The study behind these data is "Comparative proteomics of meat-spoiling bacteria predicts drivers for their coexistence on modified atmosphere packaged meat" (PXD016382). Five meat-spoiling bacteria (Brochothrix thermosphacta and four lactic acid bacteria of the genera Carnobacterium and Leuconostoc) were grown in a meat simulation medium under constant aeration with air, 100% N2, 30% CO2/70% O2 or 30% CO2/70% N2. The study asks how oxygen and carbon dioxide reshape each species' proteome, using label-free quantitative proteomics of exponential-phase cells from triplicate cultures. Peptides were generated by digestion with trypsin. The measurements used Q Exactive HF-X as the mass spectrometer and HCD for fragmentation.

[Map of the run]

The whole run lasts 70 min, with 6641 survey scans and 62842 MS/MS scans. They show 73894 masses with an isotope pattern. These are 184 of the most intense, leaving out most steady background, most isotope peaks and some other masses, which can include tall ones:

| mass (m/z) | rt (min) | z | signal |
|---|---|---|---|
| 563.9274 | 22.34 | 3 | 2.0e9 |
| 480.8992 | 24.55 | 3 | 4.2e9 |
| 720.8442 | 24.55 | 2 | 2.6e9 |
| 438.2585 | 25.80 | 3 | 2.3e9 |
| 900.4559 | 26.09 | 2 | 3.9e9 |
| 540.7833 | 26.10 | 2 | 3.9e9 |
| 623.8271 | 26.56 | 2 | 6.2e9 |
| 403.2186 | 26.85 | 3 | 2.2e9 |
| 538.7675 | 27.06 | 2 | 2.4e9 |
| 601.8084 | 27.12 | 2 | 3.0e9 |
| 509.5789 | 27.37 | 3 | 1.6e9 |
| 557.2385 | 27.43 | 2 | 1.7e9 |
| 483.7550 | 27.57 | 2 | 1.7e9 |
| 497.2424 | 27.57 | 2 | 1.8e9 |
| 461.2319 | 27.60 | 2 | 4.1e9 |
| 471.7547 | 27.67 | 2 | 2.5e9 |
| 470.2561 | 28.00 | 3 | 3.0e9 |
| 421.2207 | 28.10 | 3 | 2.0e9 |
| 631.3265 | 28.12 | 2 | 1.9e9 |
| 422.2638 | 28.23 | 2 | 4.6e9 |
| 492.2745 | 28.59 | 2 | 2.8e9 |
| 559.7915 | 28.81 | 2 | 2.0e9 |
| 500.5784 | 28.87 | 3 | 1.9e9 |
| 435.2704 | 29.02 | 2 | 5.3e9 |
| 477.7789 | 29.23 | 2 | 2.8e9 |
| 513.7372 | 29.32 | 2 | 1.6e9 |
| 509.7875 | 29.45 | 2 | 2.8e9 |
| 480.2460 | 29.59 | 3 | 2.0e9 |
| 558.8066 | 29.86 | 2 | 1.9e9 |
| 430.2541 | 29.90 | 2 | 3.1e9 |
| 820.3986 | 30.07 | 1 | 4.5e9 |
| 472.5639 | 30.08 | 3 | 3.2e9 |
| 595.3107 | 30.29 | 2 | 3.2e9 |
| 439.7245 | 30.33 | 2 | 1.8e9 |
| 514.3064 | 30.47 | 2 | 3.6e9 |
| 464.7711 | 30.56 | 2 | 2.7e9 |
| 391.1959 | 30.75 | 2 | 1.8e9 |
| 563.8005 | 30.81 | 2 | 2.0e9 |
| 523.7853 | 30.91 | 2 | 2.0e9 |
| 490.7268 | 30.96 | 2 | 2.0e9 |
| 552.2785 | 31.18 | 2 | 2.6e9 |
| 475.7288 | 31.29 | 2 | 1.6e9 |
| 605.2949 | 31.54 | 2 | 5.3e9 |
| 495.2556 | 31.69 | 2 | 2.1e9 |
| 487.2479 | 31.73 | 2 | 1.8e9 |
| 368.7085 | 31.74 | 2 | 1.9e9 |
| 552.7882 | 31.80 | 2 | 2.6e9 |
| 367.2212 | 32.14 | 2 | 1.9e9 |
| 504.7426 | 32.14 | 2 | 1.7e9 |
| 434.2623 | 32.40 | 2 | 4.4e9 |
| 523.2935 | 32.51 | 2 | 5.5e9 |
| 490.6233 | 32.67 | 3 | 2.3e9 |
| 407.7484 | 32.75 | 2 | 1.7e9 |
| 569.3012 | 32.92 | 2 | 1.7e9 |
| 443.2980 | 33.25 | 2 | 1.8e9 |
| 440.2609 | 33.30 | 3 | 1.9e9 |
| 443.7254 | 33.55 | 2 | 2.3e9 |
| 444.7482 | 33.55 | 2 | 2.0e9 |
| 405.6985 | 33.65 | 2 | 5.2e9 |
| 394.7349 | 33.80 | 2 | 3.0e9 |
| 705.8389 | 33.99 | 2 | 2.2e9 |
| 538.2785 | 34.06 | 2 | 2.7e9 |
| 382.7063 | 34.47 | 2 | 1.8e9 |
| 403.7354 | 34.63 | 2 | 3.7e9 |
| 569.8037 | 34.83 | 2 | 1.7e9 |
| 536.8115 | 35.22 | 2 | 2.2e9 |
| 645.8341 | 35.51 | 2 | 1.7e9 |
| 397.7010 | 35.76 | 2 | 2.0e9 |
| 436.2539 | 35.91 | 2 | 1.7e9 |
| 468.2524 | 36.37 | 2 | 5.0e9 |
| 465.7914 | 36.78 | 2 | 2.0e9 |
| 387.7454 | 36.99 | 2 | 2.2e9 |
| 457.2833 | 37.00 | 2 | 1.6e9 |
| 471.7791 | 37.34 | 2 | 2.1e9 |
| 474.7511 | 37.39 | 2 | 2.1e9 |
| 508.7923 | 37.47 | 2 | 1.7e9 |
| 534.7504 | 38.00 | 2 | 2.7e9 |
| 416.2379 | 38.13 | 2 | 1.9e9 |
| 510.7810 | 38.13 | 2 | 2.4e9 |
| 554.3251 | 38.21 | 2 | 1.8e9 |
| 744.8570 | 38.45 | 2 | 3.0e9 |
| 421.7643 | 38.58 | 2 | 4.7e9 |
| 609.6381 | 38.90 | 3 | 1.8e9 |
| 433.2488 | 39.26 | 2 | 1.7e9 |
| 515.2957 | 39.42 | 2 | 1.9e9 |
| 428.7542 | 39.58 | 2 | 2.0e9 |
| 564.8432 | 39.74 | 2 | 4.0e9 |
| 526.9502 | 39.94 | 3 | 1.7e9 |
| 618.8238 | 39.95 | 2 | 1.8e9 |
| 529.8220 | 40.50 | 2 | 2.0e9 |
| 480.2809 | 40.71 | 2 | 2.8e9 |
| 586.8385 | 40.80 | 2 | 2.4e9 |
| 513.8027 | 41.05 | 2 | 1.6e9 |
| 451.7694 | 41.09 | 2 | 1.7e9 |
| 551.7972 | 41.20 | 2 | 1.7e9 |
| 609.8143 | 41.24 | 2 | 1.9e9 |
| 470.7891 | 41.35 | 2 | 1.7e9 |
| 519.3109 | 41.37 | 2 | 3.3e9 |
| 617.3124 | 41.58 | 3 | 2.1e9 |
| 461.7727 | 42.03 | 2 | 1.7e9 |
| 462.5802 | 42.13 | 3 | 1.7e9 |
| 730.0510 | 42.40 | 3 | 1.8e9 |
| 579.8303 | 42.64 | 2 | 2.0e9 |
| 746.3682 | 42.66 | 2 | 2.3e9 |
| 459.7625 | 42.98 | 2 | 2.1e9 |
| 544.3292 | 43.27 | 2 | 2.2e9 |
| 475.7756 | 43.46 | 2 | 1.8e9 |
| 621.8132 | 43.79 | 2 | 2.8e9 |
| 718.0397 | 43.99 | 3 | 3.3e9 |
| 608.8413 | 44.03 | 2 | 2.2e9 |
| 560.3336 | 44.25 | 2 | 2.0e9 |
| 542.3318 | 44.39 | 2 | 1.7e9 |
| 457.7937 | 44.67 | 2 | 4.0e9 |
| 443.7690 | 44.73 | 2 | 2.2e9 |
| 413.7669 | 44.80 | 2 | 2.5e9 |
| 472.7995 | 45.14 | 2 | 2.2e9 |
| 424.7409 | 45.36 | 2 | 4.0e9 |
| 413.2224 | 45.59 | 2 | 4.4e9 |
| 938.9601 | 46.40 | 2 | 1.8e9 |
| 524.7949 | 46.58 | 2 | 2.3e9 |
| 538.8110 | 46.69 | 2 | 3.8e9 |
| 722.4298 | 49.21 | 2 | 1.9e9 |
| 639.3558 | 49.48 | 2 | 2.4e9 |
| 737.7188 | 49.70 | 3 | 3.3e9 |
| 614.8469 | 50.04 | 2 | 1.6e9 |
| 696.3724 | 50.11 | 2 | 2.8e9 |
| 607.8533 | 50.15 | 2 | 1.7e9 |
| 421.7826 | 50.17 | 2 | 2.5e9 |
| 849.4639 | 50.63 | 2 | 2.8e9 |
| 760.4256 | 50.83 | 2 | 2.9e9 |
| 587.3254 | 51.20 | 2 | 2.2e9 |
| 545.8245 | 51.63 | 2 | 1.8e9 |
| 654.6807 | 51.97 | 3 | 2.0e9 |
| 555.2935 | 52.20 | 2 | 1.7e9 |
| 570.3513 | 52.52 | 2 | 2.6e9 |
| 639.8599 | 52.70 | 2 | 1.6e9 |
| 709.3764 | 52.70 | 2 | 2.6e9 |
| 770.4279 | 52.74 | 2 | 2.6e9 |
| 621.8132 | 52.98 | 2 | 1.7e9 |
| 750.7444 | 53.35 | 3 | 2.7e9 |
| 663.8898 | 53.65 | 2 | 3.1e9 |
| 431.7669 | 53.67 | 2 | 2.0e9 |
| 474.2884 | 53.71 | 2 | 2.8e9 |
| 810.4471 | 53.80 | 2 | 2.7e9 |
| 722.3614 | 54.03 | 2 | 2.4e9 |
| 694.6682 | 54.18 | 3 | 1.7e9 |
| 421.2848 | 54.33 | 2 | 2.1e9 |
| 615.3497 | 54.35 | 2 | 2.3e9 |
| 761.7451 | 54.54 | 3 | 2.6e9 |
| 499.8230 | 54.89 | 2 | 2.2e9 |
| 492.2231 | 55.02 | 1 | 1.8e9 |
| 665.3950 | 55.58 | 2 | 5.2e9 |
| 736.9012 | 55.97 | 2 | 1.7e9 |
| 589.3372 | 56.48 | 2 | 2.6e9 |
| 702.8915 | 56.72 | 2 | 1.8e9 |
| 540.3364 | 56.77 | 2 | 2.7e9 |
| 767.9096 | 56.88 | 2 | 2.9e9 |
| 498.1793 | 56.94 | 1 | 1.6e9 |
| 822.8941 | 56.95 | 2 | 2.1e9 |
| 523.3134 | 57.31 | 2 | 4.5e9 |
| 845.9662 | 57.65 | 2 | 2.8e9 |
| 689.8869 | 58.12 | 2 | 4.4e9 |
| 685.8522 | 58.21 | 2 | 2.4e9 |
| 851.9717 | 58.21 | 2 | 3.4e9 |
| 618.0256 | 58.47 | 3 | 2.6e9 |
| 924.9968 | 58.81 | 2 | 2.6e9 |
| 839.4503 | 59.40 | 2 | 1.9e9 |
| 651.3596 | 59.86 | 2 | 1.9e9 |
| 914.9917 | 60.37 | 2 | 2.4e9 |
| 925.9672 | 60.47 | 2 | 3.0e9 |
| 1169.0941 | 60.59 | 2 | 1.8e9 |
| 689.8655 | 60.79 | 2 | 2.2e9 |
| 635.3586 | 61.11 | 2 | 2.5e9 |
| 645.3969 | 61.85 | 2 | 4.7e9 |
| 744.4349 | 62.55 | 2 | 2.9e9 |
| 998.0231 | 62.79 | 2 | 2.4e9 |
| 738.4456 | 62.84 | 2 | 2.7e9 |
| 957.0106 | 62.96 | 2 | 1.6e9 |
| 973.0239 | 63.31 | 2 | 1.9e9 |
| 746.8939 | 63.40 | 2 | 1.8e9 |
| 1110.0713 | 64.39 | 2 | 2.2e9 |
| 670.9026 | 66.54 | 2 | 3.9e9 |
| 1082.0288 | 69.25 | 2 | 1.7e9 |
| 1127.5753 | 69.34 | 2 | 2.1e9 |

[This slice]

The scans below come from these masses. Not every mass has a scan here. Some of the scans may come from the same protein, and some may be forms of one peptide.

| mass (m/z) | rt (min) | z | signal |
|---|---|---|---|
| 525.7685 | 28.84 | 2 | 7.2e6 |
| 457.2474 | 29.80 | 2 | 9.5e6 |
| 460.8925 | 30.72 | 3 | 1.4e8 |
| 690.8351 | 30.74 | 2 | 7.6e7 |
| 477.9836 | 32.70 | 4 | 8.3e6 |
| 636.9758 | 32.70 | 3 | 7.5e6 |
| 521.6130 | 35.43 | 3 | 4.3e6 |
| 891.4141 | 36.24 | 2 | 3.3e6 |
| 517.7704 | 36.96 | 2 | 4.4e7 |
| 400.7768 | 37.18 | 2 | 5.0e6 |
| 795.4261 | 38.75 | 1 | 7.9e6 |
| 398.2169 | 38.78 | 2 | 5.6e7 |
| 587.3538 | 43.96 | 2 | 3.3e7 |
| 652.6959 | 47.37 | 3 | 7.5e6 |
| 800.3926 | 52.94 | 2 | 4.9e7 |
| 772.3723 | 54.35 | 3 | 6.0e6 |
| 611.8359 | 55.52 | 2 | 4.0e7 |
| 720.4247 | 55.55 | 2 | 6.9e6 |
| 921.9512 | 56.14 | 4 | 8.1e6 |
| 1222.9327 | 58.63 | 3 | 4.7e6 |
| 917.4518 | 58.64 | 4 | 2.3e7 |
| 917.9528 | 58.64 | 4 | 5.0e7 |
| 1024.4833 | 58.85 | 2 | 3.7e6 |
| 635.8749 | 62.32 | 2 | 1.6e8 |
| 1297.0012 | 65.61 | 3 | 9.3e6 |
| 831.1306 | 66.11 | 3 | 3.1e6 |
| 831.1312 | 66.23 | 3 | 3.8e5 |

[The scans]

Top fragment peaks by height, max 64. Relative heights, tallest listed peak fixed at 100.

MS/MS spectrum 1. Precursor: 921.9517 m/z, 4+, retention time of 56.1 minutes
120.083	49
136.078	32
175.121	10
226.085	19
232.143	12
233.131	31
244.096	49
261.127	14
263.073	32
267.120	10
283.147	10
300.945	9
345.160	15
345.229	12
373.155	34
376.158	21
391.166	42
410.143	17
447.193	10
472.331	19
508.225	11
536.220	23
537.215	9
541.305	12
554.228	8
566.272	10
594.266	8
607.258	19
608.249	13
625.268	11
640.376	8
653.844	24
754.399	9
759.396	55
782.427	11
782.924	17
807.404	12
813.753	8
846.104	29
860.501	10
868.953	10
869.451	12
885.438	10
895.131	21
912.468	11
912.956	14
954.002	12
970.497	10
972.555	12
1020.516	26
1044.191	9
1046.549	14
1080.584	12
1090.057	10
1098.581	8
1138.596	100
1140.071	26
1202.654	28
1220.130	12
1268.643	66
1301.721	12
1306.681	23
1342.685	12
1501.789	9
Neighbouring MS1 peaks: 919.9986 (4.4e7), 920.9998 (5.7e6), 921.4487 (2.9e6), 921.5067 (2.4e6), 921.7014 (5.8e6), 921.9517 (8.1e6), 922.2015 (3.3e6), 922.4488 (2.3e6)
Peak identities: 1138.60: y(22)^2+, 1268.64: y(24)^2+, 759.40: y(22)^3+, 244.10: b(2), 120.08: Imm-F, 391.17: b(3), 373.16: b(3)-H2O, 136.08: Imm-Y, 263.07: internal DM(ox), 233.13: internal PY-CO, 846.10: y(24)^3+, 653.84: y(12)^2+, 536.22: b(4)-H2O, 1306.68: y(12), 376.16: internal LDM(ox), 895.13: y(25)^3+, 472.33: y(4), 226.09: b(2)-H2O, 607.26: b(5)-H2O, 410.14: internal DM(ox)F, 261.13: internal PY, 1046.55: y(20)^2+, 608.25: b(5)-NH3, 1220.13: y(23)^2+, 954.00: y(18)^2+, 869.45: y(16)^2+ isotope, 1080.58: y(10), 625.27: b(5), 1090.06: y(21)^2+, 447.19: internal PEGY, 175.12: y(1), 868.95: y(16)^2+, 860.50: y(8), 813.75: y(23)^3+, 554.23: b(4)
Leading candidate: ENFYALDM(ox)FPYPSGQGLHVGHPEGYTATDILAR via the M+2 peak [99%]

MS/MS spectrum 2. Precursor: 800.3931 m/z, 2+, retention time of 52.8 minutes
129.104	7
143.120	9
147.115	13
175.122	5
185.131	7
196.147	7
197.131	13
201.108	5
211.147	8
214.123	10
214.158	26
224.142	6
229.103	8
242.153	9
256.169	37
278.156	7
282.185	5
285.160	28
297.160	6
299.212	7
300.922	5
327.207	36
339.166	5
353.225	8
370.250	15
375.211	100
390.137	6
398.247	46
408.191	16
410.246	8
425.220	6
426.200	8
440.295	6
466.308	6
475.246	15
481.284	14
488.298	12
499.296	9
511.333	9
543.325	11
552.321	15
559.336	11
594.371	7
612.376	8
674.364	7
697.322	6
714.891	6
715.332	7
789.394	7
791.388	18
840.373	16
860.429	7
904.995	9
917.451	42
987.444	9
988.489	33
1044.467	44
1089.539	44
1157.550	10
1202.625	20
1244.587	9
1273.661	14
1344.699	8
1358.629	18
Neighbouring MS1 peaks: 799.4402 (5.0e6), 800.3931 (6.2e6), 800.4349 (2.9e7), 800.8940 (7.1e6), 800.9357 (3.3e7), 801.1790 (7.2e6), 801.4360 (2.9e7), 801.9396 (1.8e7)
Peak identities: 1044.47: y(8), 214.16: a(2), 1358.63: y(11), 791.39: precursor-H2O^2+, 840.37: y(6), 475.25: y(3), 1157.55: y(9), 1244.59: y(10), 987.44: y(7), 242.15: b(2), 426.20: b(4)-NH3, 425.22: b(4)-H2O, 224.14: b(2)-H2O, 175.12: y(1)
Leading candidate: QINSLGFSYDWNR [99%]

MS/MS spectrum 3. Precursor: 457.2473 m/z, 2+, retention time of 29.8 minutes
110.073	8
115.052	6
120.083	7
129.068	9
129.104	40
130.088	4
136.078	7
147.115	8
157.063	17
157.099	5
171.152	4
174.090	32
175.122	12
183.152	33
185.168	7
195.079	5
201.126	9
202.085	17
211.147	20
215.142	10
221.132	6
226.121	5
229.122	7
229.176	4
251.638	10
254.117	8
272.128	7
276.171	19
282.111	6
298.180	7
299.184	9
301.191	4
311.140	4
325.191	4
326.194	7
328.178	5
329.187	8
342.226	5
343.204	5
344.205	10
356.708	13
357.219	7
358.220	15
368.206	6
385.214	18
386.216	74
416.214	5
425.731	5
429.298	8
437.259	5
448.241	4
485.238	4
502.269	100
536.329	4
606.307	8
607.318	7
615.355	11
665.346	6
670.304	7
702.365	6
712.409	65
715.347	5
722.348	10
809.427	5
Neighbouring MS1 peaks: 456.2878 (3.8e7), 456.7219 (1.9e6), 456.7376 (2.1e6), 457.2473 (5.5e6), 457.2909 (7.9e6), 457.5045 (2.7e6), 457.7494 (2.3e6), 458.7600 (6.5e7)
Peak identities: 502.27: y(4), 712.41: y(6), 174.09: a(2), 276.17: y(2), 202.09: b(2), 356.71: y(6)^2+, 175.12: y(1), 615.36: y(5), 722.35: b(7)-NH3, 251.64: y(4)^2+, 298.18: internal SPL, 282.11: b(3)-NH3, 485.24: y(4)-NH3, 448.24: precursor-H2O^2+
Leading candidate: NSPLPETR [99%]

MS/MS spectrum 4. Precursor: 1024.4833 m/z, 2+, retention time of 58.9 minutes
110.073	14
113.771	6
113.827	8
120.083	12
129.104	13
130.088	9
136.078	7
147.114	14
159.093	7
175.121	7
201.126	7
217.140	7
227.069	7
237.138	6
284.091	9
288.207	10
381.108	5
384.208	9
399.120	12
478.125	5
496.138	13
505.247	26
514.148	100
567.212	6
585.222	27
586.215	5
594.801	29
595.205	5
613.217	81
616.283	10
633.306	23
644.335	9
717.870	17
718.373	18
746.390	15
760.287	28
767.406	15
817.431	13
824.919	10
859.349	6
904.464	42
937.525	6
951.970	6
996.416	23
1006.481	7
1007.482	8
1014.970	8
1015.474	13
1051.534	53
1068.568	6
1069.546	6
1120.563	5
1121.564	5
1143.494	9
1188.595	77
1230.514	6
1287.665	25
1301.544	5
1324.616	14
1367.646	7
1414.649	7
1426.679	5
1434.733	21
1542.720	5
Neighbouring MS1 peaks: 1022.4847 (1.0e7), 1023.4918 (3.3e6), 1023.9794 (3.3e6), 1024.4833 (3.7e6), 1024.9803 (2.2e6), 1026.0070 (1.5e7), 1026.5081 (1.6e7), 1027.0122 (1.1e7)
Peak identities: nothing assigned
Leading candidate: none found

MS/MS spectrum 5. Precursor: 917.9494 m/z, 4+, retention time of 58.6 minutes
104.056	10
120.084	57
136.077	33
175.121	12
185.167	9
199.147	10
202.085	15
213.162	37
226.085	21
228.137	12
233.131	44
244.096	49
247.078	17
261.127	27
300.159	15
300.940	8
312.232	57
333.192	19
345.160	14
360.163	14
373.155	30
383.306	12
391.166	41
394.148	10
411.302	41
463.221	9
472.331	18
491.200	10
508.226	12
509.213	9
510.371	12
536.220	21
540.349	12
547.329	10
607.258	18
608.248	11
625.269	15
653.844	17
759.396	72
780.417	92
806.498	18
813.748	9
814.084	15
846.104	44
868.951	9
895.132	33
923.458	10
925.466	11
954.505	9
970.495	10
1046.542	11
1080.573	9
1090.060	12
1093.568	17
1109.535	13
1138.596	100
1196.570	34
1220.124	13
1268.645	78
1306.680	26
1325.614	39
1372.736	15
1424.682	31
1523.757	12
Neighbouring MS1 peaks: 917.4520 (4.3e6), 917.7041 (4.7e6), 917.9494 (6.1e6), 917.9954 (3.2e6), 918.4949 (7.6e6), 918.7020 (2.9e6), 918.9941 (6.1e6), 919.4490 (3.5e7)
Peak identities: 1138.60: y(22)^2+, 1268.65: y(24)^2+, 759.40: y(22)^3+, 120.08: Imm-F, 244.10: b(2), 846.10: y(24)^3+, 233.13: internal PY-CO, 391.17: b(3), 136.08: Imm-Y, 895.13: y(25)^3+, 373.16: b(3)-H2O, 261.13: internal PY, 1306.68: y(12), 536.22: b(4)-H2O, 226.09: b(2)-H2O, 607.26: b(5)-H2O, 472.33: y(4), 247.08: internal DM, 653.84: y(12)^2+, 814.08: y(23)^3+ isotope, 300.16: internal ALD, 625.27: b(5), 360.16: internal LDM, 1220.12: y(23)^2+, 1090.06: y(21)^2+, 175.12: y(1), 1046.54: y(20)^2+, 608.25: b(5)-NH3, 394.15: internal DMF, 491.20: internal DMFP, 104.06: Imm-M, 868.95: y(16)^2+, 813.75: y(23)^3+, 1080.57: y(10)
Leading candidate: ENFYALDMFPYPSGQGLHVGHPEGYTATDILAR via the M+2 peak [90%]

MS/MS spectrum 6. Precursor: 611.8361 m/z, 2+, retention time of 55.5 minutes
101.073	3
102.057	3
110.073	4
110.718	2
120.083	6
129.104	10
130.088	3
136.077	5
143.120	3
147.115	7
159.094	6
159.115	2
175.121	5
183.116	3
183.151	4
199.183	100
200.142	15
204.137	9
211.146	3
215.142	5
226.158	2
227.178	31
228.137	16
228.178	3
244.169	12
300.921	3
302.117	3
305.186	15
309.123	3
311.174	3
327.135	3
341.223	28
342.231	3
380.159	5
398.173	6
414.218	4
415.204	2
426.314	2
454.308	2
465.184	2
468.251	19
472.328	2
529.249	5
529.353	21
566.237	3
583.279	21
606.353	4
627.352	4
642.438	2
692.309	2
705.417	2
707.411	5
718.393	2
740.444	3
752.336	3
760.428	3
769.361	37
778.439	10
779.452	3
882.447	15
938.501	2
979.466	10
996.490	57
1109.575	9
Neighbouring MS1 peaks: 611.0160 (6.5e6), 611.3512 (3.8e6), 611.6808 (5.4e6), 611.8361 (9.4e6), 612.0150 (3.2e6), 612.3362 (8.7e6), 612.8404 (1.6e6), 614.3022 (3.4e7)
Peak identities: 769.36: y(6), 341.22: b(3), 228.14: b(2), 882.45: y(7), 200.14: a(2), 129.10: y(1)-H2O, 147.12: y(1), 136.08: Imm-Y, 101.07: a(1), 130.09: y(1)-NH3, 752.34: y(6)-NH3, 426.31: a(4), 454.31: b(4)
Leading candidate: QVLLPM(ox)TNYK [90%]

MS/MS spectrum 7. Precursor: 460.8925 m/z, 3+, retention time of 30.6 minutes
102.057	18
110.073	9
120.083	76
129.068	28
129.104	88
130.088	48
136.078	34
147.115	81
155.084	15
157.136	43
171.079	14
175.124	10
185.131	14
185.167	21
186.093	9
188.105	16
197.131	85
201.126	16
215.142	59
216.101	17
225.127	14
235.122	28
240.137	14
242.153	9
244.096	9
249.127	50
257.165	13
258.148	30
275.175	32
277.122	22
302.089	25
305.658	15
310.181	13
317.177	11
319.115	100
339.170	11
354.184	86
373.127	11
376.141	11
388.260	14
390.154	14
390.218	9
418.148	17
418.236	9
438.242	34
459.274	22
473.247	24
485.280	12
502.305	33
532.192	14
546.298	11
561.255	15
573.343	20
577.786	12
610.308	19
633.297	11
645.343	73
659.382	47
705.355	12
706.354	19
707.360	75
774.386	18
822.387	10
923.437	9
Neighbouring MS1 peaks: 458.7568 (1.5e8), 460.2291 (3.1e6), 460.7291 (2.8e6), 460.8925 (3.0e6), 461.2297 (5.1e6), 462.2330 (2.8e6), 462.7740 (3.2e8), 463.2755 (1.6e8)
Peak identities: 129.10: y(1)-H2O, 354.18: y(5)^2+, 147.12: y(1), 707.36: y(5), 215.14: a(2), 130.09: y(1)-NH3, 136.08: Imm-Y, 473.25: y(3), 610.31: y(4), 102.06: a(1), 305.66: y(4)^2+, 561.26: y(9)-NH3^2+, 225.13: b(2)-H2O, 310.18: y(2), 339.17: b(3)-H2O, 822.39: y(6), 110.07: Imm-H, 923.44: y(7)
Leading candidate: EINTTDPHYYK [99%]

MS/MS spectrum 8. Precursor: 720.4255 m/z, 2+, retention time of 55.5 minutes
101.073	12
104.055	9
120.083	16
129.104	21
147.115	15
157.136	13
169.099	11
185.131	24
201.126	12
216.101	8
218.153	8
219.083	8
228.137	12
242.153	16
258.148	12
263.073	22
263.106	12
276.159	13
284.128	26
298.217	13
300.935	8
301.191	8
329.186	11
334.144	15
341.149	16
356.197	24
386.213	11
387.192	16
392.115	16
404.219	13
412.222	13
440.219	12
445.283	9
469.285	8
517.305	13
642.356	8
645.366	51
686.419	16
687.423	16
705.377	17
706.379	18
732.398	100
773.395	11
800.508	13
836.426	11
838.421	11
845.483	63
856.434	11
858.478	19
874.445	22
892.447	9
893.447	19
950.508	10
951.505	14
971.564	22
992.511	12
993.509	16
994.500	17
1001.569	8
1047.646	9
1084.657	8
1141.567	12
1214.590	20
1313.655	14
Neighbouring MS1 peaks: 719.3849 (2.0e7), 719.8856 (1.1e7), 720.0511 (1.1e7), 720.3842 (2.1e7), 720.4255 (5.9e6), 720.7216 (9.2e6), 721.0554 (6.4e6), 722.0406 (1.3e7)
Peak identities: 356.20: b(3), 971.56: y(9), 129.10: y(1)-H2O, 858.48: y(8), 147.12: y(1), 228.14: b(2), 201.13: y(2)-NH3, 101.07: Imm-Q, 445.28: y(4), 469.29: b(4), 1084.66: y(10), 218.15: y(2)
Leading candidate: LNQLLNEAVNLAK [90%]
Further peaks fit a co-eluting peptide: GKLDDLMTPADGVISGALQEK, charge 3, m/z 720.05; its peaks: 276.16: y(2), 404.22: y(3), 517.31: y(4), 642.36: b(6), 645.37: y(6), 732.40: y(7), 773.40: b(7), 845.48: y(8), 874.45: b(8), 1214.59: b(12), 1313.66: b(13)

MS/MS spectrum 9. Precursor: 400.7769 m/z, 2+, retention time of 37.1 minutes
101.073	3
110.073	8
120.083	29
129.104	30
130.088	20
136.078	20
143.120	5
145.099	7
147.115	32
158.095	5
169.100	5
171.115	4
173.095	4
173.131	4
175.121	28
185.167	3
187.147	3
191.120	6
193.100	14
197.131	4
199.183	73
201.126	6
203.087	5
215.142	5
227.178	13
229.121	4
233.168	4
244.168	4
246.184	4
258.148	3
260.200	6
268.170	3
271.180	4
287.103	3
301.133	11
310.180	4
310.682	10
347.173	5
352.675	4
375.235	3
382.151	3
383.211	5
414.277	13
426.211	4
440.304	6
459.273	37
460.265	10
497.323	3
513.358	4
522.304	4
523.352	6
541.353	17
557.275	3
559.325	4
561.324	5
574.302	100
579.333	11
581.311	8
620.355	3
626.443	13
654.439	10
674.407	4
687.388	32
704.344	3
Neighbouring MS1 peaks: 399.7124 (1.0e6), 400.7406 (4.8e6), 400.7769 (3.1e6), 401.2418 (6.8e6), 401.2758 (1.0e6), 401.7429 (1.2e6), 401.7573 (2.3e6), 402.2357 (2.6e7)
Peak identities: nothing assigned
Leading candidate: unknown

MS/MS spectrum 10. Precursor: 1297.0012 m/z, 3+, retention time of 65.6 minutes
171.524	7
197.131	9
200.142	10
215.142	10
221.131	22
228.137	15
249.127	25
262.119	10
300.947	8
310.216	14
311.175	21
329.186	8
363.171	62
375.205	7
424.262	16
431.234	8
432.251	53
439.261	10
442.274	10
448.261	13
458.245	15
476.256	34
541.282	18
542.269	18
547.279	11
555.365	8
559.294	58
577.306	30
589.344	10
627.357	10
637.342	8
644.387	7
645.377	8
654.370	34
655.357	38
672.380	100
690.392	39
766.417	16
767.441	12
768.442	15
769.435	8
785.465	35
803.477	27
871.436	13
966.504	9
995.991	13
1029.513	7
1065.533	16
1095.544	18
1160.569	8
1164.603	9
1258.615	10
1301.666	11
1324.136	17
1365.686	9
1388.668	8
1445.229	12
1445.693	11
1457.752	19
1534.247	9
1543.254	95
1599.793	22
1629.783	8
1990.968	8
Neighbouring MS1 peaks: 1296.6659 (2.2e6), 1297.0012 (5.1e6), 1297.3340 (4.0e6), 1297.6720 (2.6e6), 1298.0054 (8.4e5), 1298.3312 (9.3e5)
Peak identities: 672.38: b(6)-H2O, 1543.25: y(30)^2+, 363.17: b(3), 559.29: b(5)-H2O, 432.25: y(4), 690.39: b(6), 785.47: b(7)-H2O, 476.26: b(4), 577.31: b(5), 803.48: b(7), 249.13: b(2), 1599.79: y(31)^2+, 221.13: a(2), 311.18: internal NLT-H2O, 1457.75: y(14), 1324.14: y(26)^2+, 1065.53: y(10), 458.25: b(4)-H2O, 228.14: internal NL, 310.22: internal IPV, 448.26: a(4), 995.99: y(19)^2+, 1301.67: y(12), 547.28: y(5), 200.14: internal NL-CO, 439.26: internal PVLE, 262.12: internal FN, 442.27: internal NLTI, 215.14: internal LT, 197.13: internal PV, 1534.25: y(30)-H2O^2+, 1164.60: y(11), 329.19: internal NLT, 1388.67: y(27)^2+, 1990.97: y(19), 375.21: internal FNL
Leading candidate: TFNLTIIPVLEGGNVAEEPYTGDGVHVNSGFLDGLDK via the M+1 peak [90%]

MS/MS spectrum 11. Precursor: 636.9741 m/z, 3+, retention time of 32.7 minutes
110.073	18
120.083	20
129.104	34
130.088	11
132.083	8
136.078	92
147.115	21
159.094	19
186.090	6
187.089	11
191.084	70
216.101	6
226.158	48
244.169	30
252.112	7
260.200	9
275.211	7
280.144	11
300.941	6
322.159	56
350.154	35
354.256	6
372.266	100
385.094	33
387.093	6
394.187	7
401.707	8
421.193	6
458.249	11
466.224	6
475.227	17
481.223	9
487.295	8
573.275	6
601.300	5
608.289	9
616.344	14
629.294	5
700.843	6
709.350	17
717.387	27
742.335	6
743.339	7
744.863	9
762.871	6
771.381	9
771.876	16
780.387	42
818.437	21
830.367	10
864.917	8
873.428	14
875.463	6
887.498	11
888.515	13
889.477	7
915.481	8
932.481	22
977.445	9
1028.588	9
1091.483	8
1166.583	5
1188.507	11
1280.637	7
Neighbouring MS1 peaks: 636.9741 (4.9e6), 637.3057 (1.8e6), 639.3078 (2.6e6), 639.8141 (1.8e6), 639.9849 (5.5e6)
Peak identities: 372.27: y(3), 136.08: Imm-Y, 322.16: a(2), 226.16: internal PK, 780.39: y(14)^2+, 350.15: b(2), 129.10: y(1)-H2O, 717.39: y(6), 932.48: y(8), 147.12: y(1), 818.44: y(7), 120.08: Imm-F, 159.09: Imm-W, 110.07: Imm-H, 709.35: y(12)^2+, 771.88: y(14)-NH3^2+, 873.43: y(15)^2+, 616.34: y(5), 280.14: internal AAH, 130.09: y(1)-NH3, 830.37: b(7), 771.38: y(14)-H2O^2+, 744.86: y(13)^2+, 977.45: b(8), 1091.48: b(9), 487.30: y(4), 864.92: y(15)-NH3^2+, 252.11: internal HN, 1280.64: y(11), 275.21: y(2), 394.19: internal AAHN, 743.34: b(6), 421.19: b(3), 354.26: y(3)-H2O, 216.10: internal NT, 466.22: internal WAAH, 629.29: b(5), 1166.58: y(10), 601.30: a(5)
Leading candidate: YWAAHNSFNTTEDPKK [99%]

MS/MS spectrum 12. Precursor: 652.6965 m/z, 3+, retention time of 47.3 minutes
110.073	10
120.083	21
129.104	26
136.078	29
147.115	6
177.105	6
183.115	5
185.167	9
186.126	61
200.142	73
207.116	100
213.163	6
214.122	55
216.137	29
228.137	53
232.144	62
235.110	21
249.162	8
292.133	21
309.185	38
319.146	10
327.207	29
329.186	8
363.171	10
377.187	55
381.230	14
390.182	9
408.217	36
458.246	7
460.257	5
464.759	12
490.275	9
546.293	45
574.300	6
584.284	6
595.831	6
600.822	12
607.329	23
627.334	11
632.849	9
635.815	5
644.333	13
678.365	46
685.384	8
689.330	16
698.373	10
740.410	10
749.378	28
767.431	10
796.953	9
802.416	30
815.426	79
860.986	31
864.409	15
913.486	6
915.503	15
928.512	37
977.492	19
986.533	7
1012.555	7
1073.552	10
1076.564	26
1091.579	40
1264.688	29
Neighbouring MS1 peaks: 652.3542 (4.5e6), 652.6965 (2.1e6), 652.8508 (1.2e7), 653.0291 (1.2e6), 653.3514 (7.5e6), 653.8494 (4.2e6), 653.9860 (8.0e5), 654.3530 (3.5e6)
Peak identities: 207.12: a(2), 860.99: y(16)^2+, 1264.69: y(11), 129.10: y(1)-H2O, 120.08: Imm-F, 235.11: b(2), 292.13: b(3), 381.23: y(3), 363.17: b(4), 740.41: y(13)^2+, 767.43: y(6), 110.07: Imm-H, 796.95: y(14)^2+, 632.85: y(11)^2+, 329.19: internal GAIS, 458.25: b(5)-H2O, 147.12: y(1)
Leading candidate: SFGAISKPGETILC(cam)LPHK via the M+1 peak [90%]

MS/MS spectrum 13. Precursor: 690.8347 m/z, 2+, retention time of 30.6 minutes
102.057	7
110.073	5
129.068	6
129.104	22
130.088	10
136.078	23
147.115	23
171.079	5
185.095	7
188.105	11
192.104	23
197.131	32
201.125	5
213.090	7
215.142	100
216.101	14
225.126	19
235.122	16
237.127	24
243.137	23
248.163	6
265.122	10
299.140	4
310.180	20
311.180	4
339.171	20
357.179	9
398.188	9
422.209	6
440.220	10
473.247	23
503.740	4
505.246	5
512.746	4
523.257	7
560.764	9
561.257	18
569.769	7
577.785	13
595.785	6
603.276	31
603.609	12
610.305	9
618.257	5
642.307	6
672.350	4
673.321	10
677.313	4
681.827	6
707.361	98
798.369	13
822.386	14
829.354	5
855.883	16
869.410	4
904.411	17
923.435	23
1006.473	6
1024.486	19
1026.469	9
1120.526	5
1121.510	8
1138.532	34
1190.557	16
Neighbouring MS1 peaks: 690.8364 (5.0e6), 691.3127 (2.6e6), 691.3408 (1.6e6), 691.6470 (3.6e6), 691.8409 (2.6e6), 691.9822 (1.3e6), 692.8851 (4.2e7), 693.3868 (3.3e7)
The same neutral mass as scan 7, at another charge and at about the same time. The peaks in common include that scan's y(1), y(2), y(3), y(4), y(5), y(6) and y(7).
Peak identities: 215.14: a(2), 707.36: y(5), 1138.53: y(9), 923.44: y(7), 136.08: Imm-Y, 473.25: y(3), 147.12: y(1), 243.14: b(2), 129.10: y(1)-H2O, 339.17: b(3)-H2O, 310.18: y(2), 1024.49: y(8), 225.13: b(2)-H2O, 561.26: y(9)-NH3^2+, 235.12: internal PH, 822.39: y(6), 216.10: internal NT, 188.11: internal NT-CO, 440.22: b(4)-H2O, 130.09: y(1)-NH3, 560.76: y(9)-H2O^2+, 398.19: internal PHY, 610.31: y(4), 357.18: b(3), 1121.51: y(9)-NH3, 102.06: a(1), 569.77: y(9)^2+, 185.10: internal DP-CO, 213.09: internal DP, 681.83: precursor-H2O^2+, 1006.47: y(8)-H2O, 1120.53: y(9)-H2O, 110.07: Imm-H, 512.75: y(8)^2+, 503.74: y(8)-H2O^2+
Leading candidate: EINTTDPHYYK [99%]

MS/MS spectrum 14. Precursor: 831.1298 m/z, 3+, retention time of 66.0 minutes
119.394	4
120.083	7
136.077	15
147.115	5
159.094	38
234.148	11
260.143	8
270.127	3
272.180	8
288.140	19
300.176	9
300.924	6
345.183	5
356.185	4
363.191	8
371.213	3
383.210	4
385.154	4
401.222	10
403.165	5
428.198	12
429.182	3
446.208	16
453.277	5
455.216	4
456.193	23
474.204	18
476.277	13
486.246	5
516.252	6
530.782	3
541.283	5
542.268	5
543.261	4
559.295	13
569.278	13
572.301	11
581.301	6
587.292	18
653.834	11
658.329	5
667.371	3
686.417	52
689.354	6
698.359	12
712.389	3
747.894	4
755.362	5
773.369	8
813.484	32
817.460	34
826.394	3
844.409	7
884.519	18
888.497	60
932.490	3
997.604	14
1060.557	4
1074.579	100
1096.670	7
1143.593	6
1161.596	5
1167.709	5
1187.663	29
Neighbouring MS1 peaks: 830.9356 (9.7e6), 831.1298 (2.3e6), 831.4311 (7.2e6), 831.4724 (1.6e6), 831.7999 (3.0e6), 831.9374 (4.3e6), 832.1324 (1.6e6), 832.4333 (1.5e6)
Peak identities: 813.48: y(7), 884.52: y(8), 136.08: Imm-Y, 997.60: y(9), 698.36: b(13)^2+, 572.30: b(11)-H2O^2+, 653.83: b(12)-H2O^2+, 1096.67: y(10), 120.08: Imm-F, 581.30: b(11)^2+, 689.35: b(13)-H2O^2+, 1143.59: b(11)-H2O, 1161.60: b(11), 1167.71: y(11), 147.12: y(1), 1060.56: b(10), 455.22: internal PELD, 747.89: b(14)^2+, 530.78: b(10)^2+, 932.49: b(8), 667.37: internal PELDLV
Leading candidate: TTRPDTLFGATYAVLAPELDLVK [90%]

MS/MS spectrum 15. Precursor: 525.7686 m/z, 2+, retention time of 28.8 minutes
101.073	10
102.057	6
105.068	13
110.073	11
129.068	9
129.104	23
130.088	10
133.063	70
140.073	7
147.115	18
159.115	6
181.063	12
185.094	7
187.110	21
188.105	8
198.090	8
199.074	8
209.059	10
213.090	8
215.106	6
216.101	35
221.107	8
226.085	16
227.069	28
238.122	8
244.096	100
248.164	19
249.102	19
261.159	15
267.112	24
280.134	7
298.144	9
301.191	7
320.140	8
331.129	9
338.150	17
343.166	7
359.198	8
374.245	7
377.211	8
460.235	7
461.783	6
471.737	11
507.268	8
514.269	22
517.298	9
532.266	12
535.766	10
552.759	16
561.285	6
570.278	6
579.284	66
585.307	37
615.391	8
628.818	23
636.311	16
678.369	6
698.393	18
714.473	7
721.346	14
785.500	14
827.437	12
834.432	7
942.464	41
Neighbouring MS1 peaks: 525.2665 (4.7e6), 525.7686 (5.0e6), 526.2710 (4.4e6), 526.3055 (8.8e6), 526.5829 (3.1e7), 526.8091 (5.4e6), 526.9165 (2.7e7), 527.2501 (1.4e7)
Peak identities: 147.12: y(1), 636.31: y(5), 261.16: y(2), 130.09: y(1)-NH3, 507.27: y(4), 213.09: b(2)-H2O, 102.06: a(1)
Leading candidate: ETAIEVM(ox)NK [75%]

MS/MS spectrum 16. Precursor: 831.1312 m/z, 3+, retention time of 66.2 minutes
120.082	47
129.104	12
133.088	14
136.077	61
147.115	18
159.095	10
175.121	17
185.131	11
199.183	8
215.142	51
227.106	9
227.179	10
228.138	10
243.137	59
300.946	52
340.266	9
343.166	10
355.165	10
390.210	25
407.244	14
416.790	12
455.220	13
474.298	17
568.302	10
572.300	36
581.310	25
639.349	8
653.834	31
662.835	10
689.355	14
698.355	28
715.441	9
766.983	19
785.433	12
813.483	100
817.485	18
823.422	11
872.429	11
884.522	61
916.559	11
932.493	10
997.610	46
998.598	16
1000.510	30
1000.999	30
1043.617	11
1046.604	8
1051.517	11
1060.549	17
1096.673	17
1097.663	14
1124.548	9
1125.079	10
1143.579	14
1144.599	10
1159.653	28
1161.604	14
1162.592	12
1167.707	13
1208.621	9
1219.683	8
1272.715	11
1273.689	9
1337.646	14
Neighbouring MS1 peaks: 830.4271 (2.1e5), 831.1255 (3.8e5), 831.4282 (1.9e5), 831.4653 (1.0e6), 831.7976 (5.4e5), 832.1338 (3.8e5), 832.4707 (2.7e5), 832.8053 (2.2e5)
The same precursor as scan 14 and at about the same time. Shared peaks include scan 14's b(11)^2+, b(13)^2+, y(1), y(7), y(8), y(9), y(10) and y(11).
Peak identities: 813.48: y(7), 884.52: y(8), 136.08: Imm-Y, 243.14: internal EL, 215.14: internal TL, 120.08: Imm-F, 997.61: y(9), 572.30: b(11)-H2O^2+, 653.83: b(12)-H2O^2+, 698.36: b(13)^2+, 581.31: b(11)^2+, 147.12: y(1), 1060.55: b(10), 1096.67: y(10), 474.30: y(4), 407.24: y(7)^2+, 1143.58: b(11)-H2O, 1161.60: b(11), 689.36: b(13)-H2O^2+, 1167.71: y(11), 455.22: internal PELD, 785.43: b(7), 129.10: y(1)-H2O, 185.13: internal LA, 568.30: internal PELDL, 932.49: b(8), 662.84: b(12)^2+, 227.11: internal PE
Leading candidate: TTRPDTLFGATYAVLAPELDLVK [90%]

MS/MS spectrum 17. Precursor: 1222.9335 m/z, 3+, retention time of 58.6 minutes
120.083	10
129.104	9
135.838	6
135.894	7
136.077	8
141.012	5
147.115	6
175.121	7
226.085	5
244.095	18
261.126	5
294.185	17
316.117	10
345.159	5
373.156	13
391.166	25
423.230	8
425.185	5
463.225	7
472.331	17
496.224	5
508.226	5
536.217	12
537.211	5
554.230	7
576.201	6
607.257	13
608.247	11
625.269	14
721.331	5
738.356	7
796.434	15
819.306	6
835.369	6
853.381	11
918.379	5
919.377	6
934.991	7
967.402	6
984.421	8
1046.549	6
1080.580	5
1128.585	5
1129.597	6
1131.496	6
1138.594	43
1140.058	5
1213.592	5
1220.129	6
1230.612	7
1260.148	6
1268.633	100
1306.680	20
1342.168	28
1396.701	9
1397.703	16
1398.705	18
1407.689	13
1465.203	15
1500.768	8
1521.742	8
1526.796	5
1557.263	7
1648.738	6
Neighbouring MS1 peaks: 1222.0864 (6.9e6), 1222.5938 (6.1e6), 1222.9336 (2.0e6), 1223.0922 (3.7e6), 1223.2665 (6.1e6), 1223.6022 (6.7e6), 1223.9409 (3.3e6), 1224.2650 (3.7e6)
Peak identities: 1268.63: y(24)^2+, 1138.59: y(22)^2+, 1342.17: y(25)^2+, 391.17: b(3), 1306.68: y(12), 1398.71: y(26)-H2O^2+, 244.10: b(2), 472.33: y(4), 294.19: y(5)^2+, 1465.20: y(27)^2+, 625.27: b(5), 373.16: b(3)-H2O, 1407.69: y(26)^2+, 607.26: b(5)-H2O, 536.22: b(4)-H2O, 853.38: b(7), 608.25: b(5)-NH3, 120.08: Imm-F, 136.08: Imm-Y, 1521.74: y(28)^2+, 1500.77: y(14), 984.42: b(8), 1557.26: y(29)^2+, 175.12: y(1), 738.36: b(6), 463.23: internal YALD, 554.23: b(4), 1260.15: y(24)-NH3^2+, 1046.55: y(20)^2+, 1131.50: b(9), 1220.13: y(23)^2+, 835.37: b(7)-H2O, 967.40: b(8)-NH3, 1129.60: y(22)-H2O^2+, 537.21: b(4)-NH3, 721.33: b(6)-NH3, 425.19: internal NFY, 261.13: internal PY, 226.09: b(2)-H2O, 1080.58: y(10), 496.22: internal NFYA
Leading candidate: ENFYALDMFPYPSGQGLHVGHPEGYTATDILAR [99%]
Further peaks fit a co-eluting peptide: DEAMEWGVKPGDMVTPYIEFK, charge 2, m/z 1221.59; its peaks: 147.12: y(1), 316.12: b(3), 423.23: y(3), 576.20: b(5), 796.43: y(6), 819.31: b(7), 918.38: b(8), 1396.70: y(12)

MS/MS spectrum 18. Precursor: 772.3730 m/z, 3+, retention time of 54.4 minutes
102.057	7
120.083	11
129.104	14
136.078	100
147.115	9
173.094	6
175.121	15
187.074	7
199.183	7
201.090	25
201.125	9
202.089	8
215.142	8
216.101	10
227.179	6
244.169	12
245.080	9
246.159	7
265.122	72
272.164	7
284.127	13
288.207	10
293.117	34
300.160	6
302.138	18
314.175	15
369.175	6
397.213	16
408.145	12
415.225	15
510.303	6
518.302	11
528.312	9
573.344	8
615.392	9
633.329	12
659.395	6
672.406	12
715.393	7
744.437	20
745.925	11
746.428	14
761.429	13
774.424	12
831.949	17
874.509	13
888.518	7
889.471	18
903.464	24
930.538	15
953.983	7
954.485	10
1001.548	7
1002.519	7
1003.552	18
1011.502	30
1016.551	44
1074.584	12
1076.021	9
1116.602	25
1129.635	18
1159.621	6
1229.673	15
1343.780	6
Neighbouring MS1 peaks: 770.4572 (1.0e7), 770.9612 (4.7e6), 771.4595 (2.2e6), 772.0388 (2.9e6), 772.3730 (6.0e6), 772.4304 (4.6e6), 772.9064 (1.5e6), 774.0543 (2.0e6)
Peak identities: 136.08: Imm-Y, 265.12: a(2), 293.12: b(2), 1011.50: y(17)^2+, 1003.55: y(8), 889.47: y(15)^2+, 831.95: y(14)^2+, 175.12: y(1), 746.43: y(12)^2+ isotope, 761.43: y(6), 874.51: y(7), 408.15: b(3), 633.33: y(5), 745.93: y(12)^2+, 120.08: Imm-F, 518.30: y(4), 288.21: y(2), 954.49: y(16)^2+ isotope, 245.08: internal ED, 1076.02: y(18)^2+, 215.14: internal TI, 953.98: y(16)^2+, 102.06: Imm-E, 199.18: internal LL-CO, 1343.78: y(11), 227.18: internal LL
Leading candidate: YEDEDGDFNLLEIKDETIR via the M+1 peak [99%]

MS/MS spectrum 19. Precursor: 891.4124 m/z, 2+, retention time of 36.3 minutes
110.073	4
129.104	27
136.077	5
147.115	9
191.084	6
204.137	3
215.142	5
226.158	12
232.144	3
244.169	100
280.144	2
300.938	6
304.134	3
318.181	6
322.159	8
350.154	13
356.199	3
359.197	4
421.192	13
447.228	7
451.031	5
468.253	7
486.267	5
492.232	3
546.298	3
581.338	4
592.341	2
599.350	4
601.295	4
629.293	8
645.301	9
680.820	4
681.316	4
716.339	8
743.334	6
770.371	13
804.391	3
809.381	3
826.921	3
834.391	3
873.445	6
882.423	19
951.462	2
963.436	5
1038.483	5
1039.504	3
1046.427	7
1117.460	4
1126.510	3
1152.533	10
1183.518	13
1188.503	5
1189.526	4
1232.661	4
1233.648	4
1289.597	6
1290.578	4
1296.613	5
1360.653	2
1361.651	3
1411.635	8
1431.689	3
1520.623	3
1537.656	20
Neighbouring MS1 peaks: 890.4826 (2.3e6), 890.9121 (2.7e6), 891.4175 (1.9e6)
Peak identities: 244.17: y(2), 129.10: y(1)-H2O, 1537.66: b(13), 350.15: b(2), 421.19: b(3), 226.16: y(2)-H2O, 1152.53: y(10), 645.30: y(11)^2+, 147.12: y(1), 716.34: y(13)^2+, 629.29: b(5), 322.16: a(2), 1289.60: y(11), 743.33: b(6), 1038.48: y(9), 136.08: Imm-Y, 110.07: Imm-H, 601.30: a(5), 681.32: y(12)^2+ isotope, 359.20: y(3), 680.82: y(12)^2+, 1520.62: b(13)-NH3, 492.23: b(4), 804.39: y(7), 809.38: y(14)^2+, 951.46: y(8), 280.14: internal AAH
Leading candidate: YWAAHNSFNTTEDPK via the M+1 peak [99%]

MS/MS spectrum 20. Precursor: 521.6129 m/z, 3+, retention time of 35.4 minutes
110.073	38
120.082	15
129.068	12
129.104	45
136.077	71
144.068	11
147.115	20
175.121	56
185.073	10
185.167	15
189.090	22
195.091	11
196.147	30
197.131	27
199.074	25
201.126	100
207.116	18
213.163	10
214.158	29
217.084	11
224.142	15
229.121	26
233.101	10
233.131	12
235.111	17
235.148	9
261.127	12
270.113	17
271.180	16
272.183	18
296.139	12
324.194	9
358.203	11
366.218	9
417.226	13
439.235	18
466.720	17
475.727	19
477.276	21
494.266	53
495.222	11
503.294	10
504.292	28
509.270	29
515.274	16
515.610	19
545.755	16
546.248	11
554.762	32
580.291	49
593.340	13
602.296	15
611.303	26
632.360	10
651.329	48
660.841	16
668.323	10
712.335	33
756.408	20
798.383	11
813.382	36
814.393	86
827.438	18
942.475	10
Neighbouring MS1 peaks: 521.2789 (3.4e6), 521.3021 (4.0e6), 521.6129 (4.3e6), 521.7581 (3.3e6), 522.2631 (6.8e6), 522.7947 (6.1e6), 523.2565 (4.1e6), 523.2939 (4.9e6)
Peak identities: 814.39: y(7) isotope, 136.08: Imm-Y, 175.12: y(1), 110.07: Imm-H, 813.38: y(7), 712.34: y(6), 554.76: y(10)^2+, 214.16: a(2), 611.30: y(11)^2+, 515.61: precursor-H2O^3+ isotope, 475.73: y(8)^2+, 439.24: y(3), 466.72: y(8)-H2O^2+, 515.27: precursor-H2O^3+, 660.84: y(12)^2+, 545.76: y(10)-H2O^2+, 602.30: y(11)-H2O^2+, 224.14: b(2)-H2O, 296.14: internal TGH, 546.25: y(10)-NH3^2+, 366.22: b(7)-H2O^2+, 324.19: b(3)-NH3
Leading candidate: QIVLTGHTGTDTYR via the M+1 peak [99%]

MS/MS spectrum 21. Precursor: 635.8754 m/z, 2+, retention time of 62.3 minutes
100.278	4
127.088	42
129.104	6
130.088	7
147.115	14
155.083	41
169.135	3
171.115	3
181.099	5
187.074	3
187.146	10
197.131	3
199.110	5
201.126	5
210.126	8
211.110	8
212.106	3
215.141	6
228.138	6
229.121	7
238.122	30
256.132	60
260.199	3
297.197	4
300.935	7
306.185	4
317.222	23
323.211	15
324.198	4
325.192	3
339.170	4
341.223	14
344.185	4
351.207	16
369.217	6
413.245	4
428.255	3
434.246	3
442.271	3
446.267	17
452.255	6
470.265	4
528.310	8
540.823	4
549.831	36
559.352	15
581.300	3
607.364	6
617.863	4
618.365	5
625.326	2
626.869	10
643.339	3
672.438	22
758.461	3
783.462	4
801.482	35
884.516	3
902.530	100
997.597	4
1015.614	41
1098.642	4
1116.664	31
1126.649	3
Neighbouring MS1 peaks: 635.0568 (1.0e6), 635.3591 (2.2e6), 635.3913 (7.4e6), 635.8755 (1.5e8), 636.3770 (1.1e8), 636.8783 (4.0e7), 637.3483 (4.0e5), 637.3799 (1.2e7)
Peak identities: nothing assigned
Leading candidate: not identified

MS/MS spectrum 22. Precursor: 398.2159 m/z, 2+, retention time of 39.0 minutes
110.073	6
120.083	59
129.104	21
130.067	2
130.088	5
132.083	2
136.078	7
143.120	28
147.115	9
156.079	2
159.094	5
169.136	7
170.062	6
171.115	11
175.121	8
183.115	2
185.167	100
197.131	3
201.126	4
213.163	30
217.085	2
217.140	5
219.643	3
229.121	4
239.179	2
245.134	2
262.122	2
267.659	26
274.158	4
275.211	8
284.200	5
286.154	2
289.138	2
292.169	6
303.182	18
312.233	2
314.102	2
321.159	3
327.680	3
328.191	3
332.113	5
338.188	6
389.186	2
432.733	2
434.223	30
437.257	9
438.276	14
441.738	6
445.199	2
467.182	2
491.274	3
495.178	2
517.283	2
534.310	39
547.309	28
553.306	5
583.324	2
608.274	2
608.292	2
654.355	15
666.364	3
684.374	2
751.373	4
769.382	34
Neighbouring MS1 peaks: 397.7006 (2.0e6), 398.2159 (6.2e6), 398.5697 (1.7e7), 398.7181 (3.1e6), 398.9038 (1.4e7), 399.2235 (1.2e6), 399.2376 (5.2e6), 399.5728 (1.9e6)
Peak identities: 120.08: Imm-F, 534.31: y(4), 267.66: y(4)^2+, 437.26: y(3), 175.12: y(1), 136.08: Imm-Y, 338.19: y(2), 321.16: y(2)-NH3, 517.28: y(4)-NH3, 262.12: b(3)
Leading candidate: GGFPVYR [95%]
Further peaks fit a co-eluting peptide: VLVLDTDYKK, charge 3, m/z 398.57; its peaks: 147.12: y(1), 213.16: b(2), 275.21: y(2), 312.23: b(3), 438.28: y(3), 553.31: y(4), 654.36: y(5), 769.38: y(6)

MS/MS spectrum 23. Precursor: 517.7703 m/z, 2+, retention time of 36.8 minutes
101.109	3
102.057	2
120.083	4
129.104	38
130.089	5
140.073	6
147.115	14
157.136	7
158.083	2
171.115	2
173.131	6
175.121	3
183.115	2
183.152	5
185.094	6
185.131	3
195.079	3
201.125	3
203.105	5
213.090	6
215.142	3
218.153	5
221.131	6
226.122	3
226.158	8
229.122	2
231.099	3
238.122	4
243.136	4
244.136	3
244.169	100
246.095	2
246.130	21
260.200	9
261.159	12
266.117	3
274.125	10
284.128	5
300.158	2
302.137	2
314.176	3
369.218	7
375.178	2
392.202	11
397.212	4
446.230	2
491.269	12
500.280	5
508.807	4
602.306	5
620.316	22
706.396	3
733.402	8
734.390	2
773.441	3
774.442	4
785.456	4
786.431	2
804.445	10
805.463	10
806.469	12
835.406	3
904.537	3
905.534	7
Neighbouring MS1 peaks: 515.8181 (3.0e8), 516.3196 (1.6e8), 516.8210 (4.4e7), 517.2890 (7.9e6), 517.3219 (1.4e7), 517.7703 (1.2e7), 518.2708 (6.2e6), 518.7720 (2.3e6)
Peak identities: 129.10: y(1)-H2O, 620.32: y(5), 147.12: y(1), 491.27: y(4), 261.16: y(2), 392.20: y(3), 804.45: y(7), 733.40: y(6), 213.09: b(2)-H2O, 602.31: y(5)-H2O, 203.11: a(2), 130.09: y(1)-NH3, 284.13: b(3)-H2O, 397.21: b(4)-H2O, 314.18: internal AIE, 101.11: Imm-K, 231.10: b(2), 302.14: b(3), 102.06: a(1), 375.18: y(3)-NH3, 786.43: y(7)-H2O
Leading candidate: ETAIEVMNK [99%]

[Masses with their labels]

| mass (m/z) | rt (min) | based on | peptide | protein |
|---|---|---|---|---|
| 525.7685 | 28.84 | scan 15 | ETAIEVM(ox)NK (uncertain) | leuS, if the peptide is right |
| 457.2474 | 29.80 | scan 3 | NSPLPETR | Aromatic acid exporter family protein (A0AAW9JLG8) |
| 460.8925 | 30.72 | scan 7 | EINTTDPHYYK | leuS |
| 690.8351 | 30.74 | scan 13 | EINTTDPHYYK | leuS |
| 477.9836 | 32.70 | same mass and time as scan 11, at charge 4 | YWAAHNSFNTTEDPKK | leuS |
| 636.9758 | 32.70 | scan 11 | YWAAHNSFNTTEDPKK | leuS |
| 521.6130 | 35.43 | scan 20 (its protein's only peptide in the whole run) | QIVLTGHTGTDTYR via the M+1 peak | NusG domain II-containing protein (A0AAW9K5M6) (rests on one peptide) |
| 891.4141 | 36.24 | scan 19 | YWAAHNSFNTTEDPK via the M+1 peak | leuS |
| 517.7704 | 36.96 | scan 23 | ETAIEVMNK | leuS |
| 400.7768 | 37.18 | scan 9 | unlabelled | - |
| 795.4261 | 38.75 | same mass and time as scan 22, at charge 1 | GGFPVYR | leuS |
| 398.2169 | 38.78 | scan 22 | GGFPVYR | leuS |
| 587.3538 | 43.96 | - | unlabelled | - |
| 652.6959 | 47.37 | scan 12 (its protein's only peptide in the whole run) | SFGAISKPGETILC(cam)LPHK via the M+1 peak | NusG domain II-containing protein (A0AAW9K5M6) (rests on one peptide) |
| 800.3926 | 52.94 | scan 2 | QINSLGFSYDWNR | leuS |
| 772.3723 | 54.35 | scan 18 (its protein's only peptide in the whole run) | YEDEDGDFNLLEIKDETIR via the M+1 peak | NusG domain II-containing protein (A0AAW9K5M6) (rests on one peptide) |
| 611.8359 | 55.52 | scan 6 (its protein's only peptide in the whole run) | QVLLPM(ox)TNYK | YfhO family protein (A0AB35G088) (rests on one peptide) |
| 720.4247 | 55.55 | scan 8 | LNQLLNEAVNLAK | Aromatic acid exporter family protein (A0AAW9JLG8) |
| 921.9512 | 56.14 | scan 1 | ENFYALDM(ox)FPYPSGQGLHVGHPEGYTATDILAR via the M+2 peak | leuS |
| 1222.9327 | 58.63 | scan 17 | ENFYALDMFPYPSGQGLHVGHPEGYTATDILAR | leuS |
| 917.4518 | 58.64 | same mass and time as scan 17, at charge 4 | ENFYALDMFPYPSGQGLHVGHPEGYTATDILAR | leuS |
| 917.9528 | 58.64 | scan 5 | ENFYALDMFPYPSGQGLHVGHPEGYTATDILAR via the M+2 peak | leuS |
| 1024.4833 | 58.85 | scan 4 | unlabelled | - |
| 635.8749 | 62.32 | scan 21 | unlabelled | - |
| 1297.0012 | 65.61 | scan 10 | TFNLTIIPVLEGGNVAEEPYTGDGVHVNSGFLDGLDK via the M+1 peak | leuS |
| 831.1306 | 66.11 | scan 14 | TTRPDTLFGATYAVLAPELDLVK | leuS |
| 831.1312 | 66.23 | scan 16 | TTRPDTLFGATYAVLAPELDLVK | leuS |

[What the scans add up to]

- Scans 1, 2, 5, 7, 10, 11, 13, 14, 16, 17, 19, 22 and 23: 9 peptides of Leucine--tRNA ligase (leuS, A0AAW9K734). These scans cover residues 15-63, 110-133, 178-184, 245-267 and 351-396 of its 804 residues. Scan 15 may belong here too.
- Scans 3 and 8: 2 peptides of Aromatic acid exporter family protein (RAK27_01040, A0AAW9JLG8). These scans cover residues 196-208 and 289-296 of its 334 residues.
- Scans 12, 18 and 20: 3 peptides of NusG domain II-containing protein (RAK27_12670, A0AAW9K5M6). These scans cover residues 68-100 and 114-131 of its 160 residues.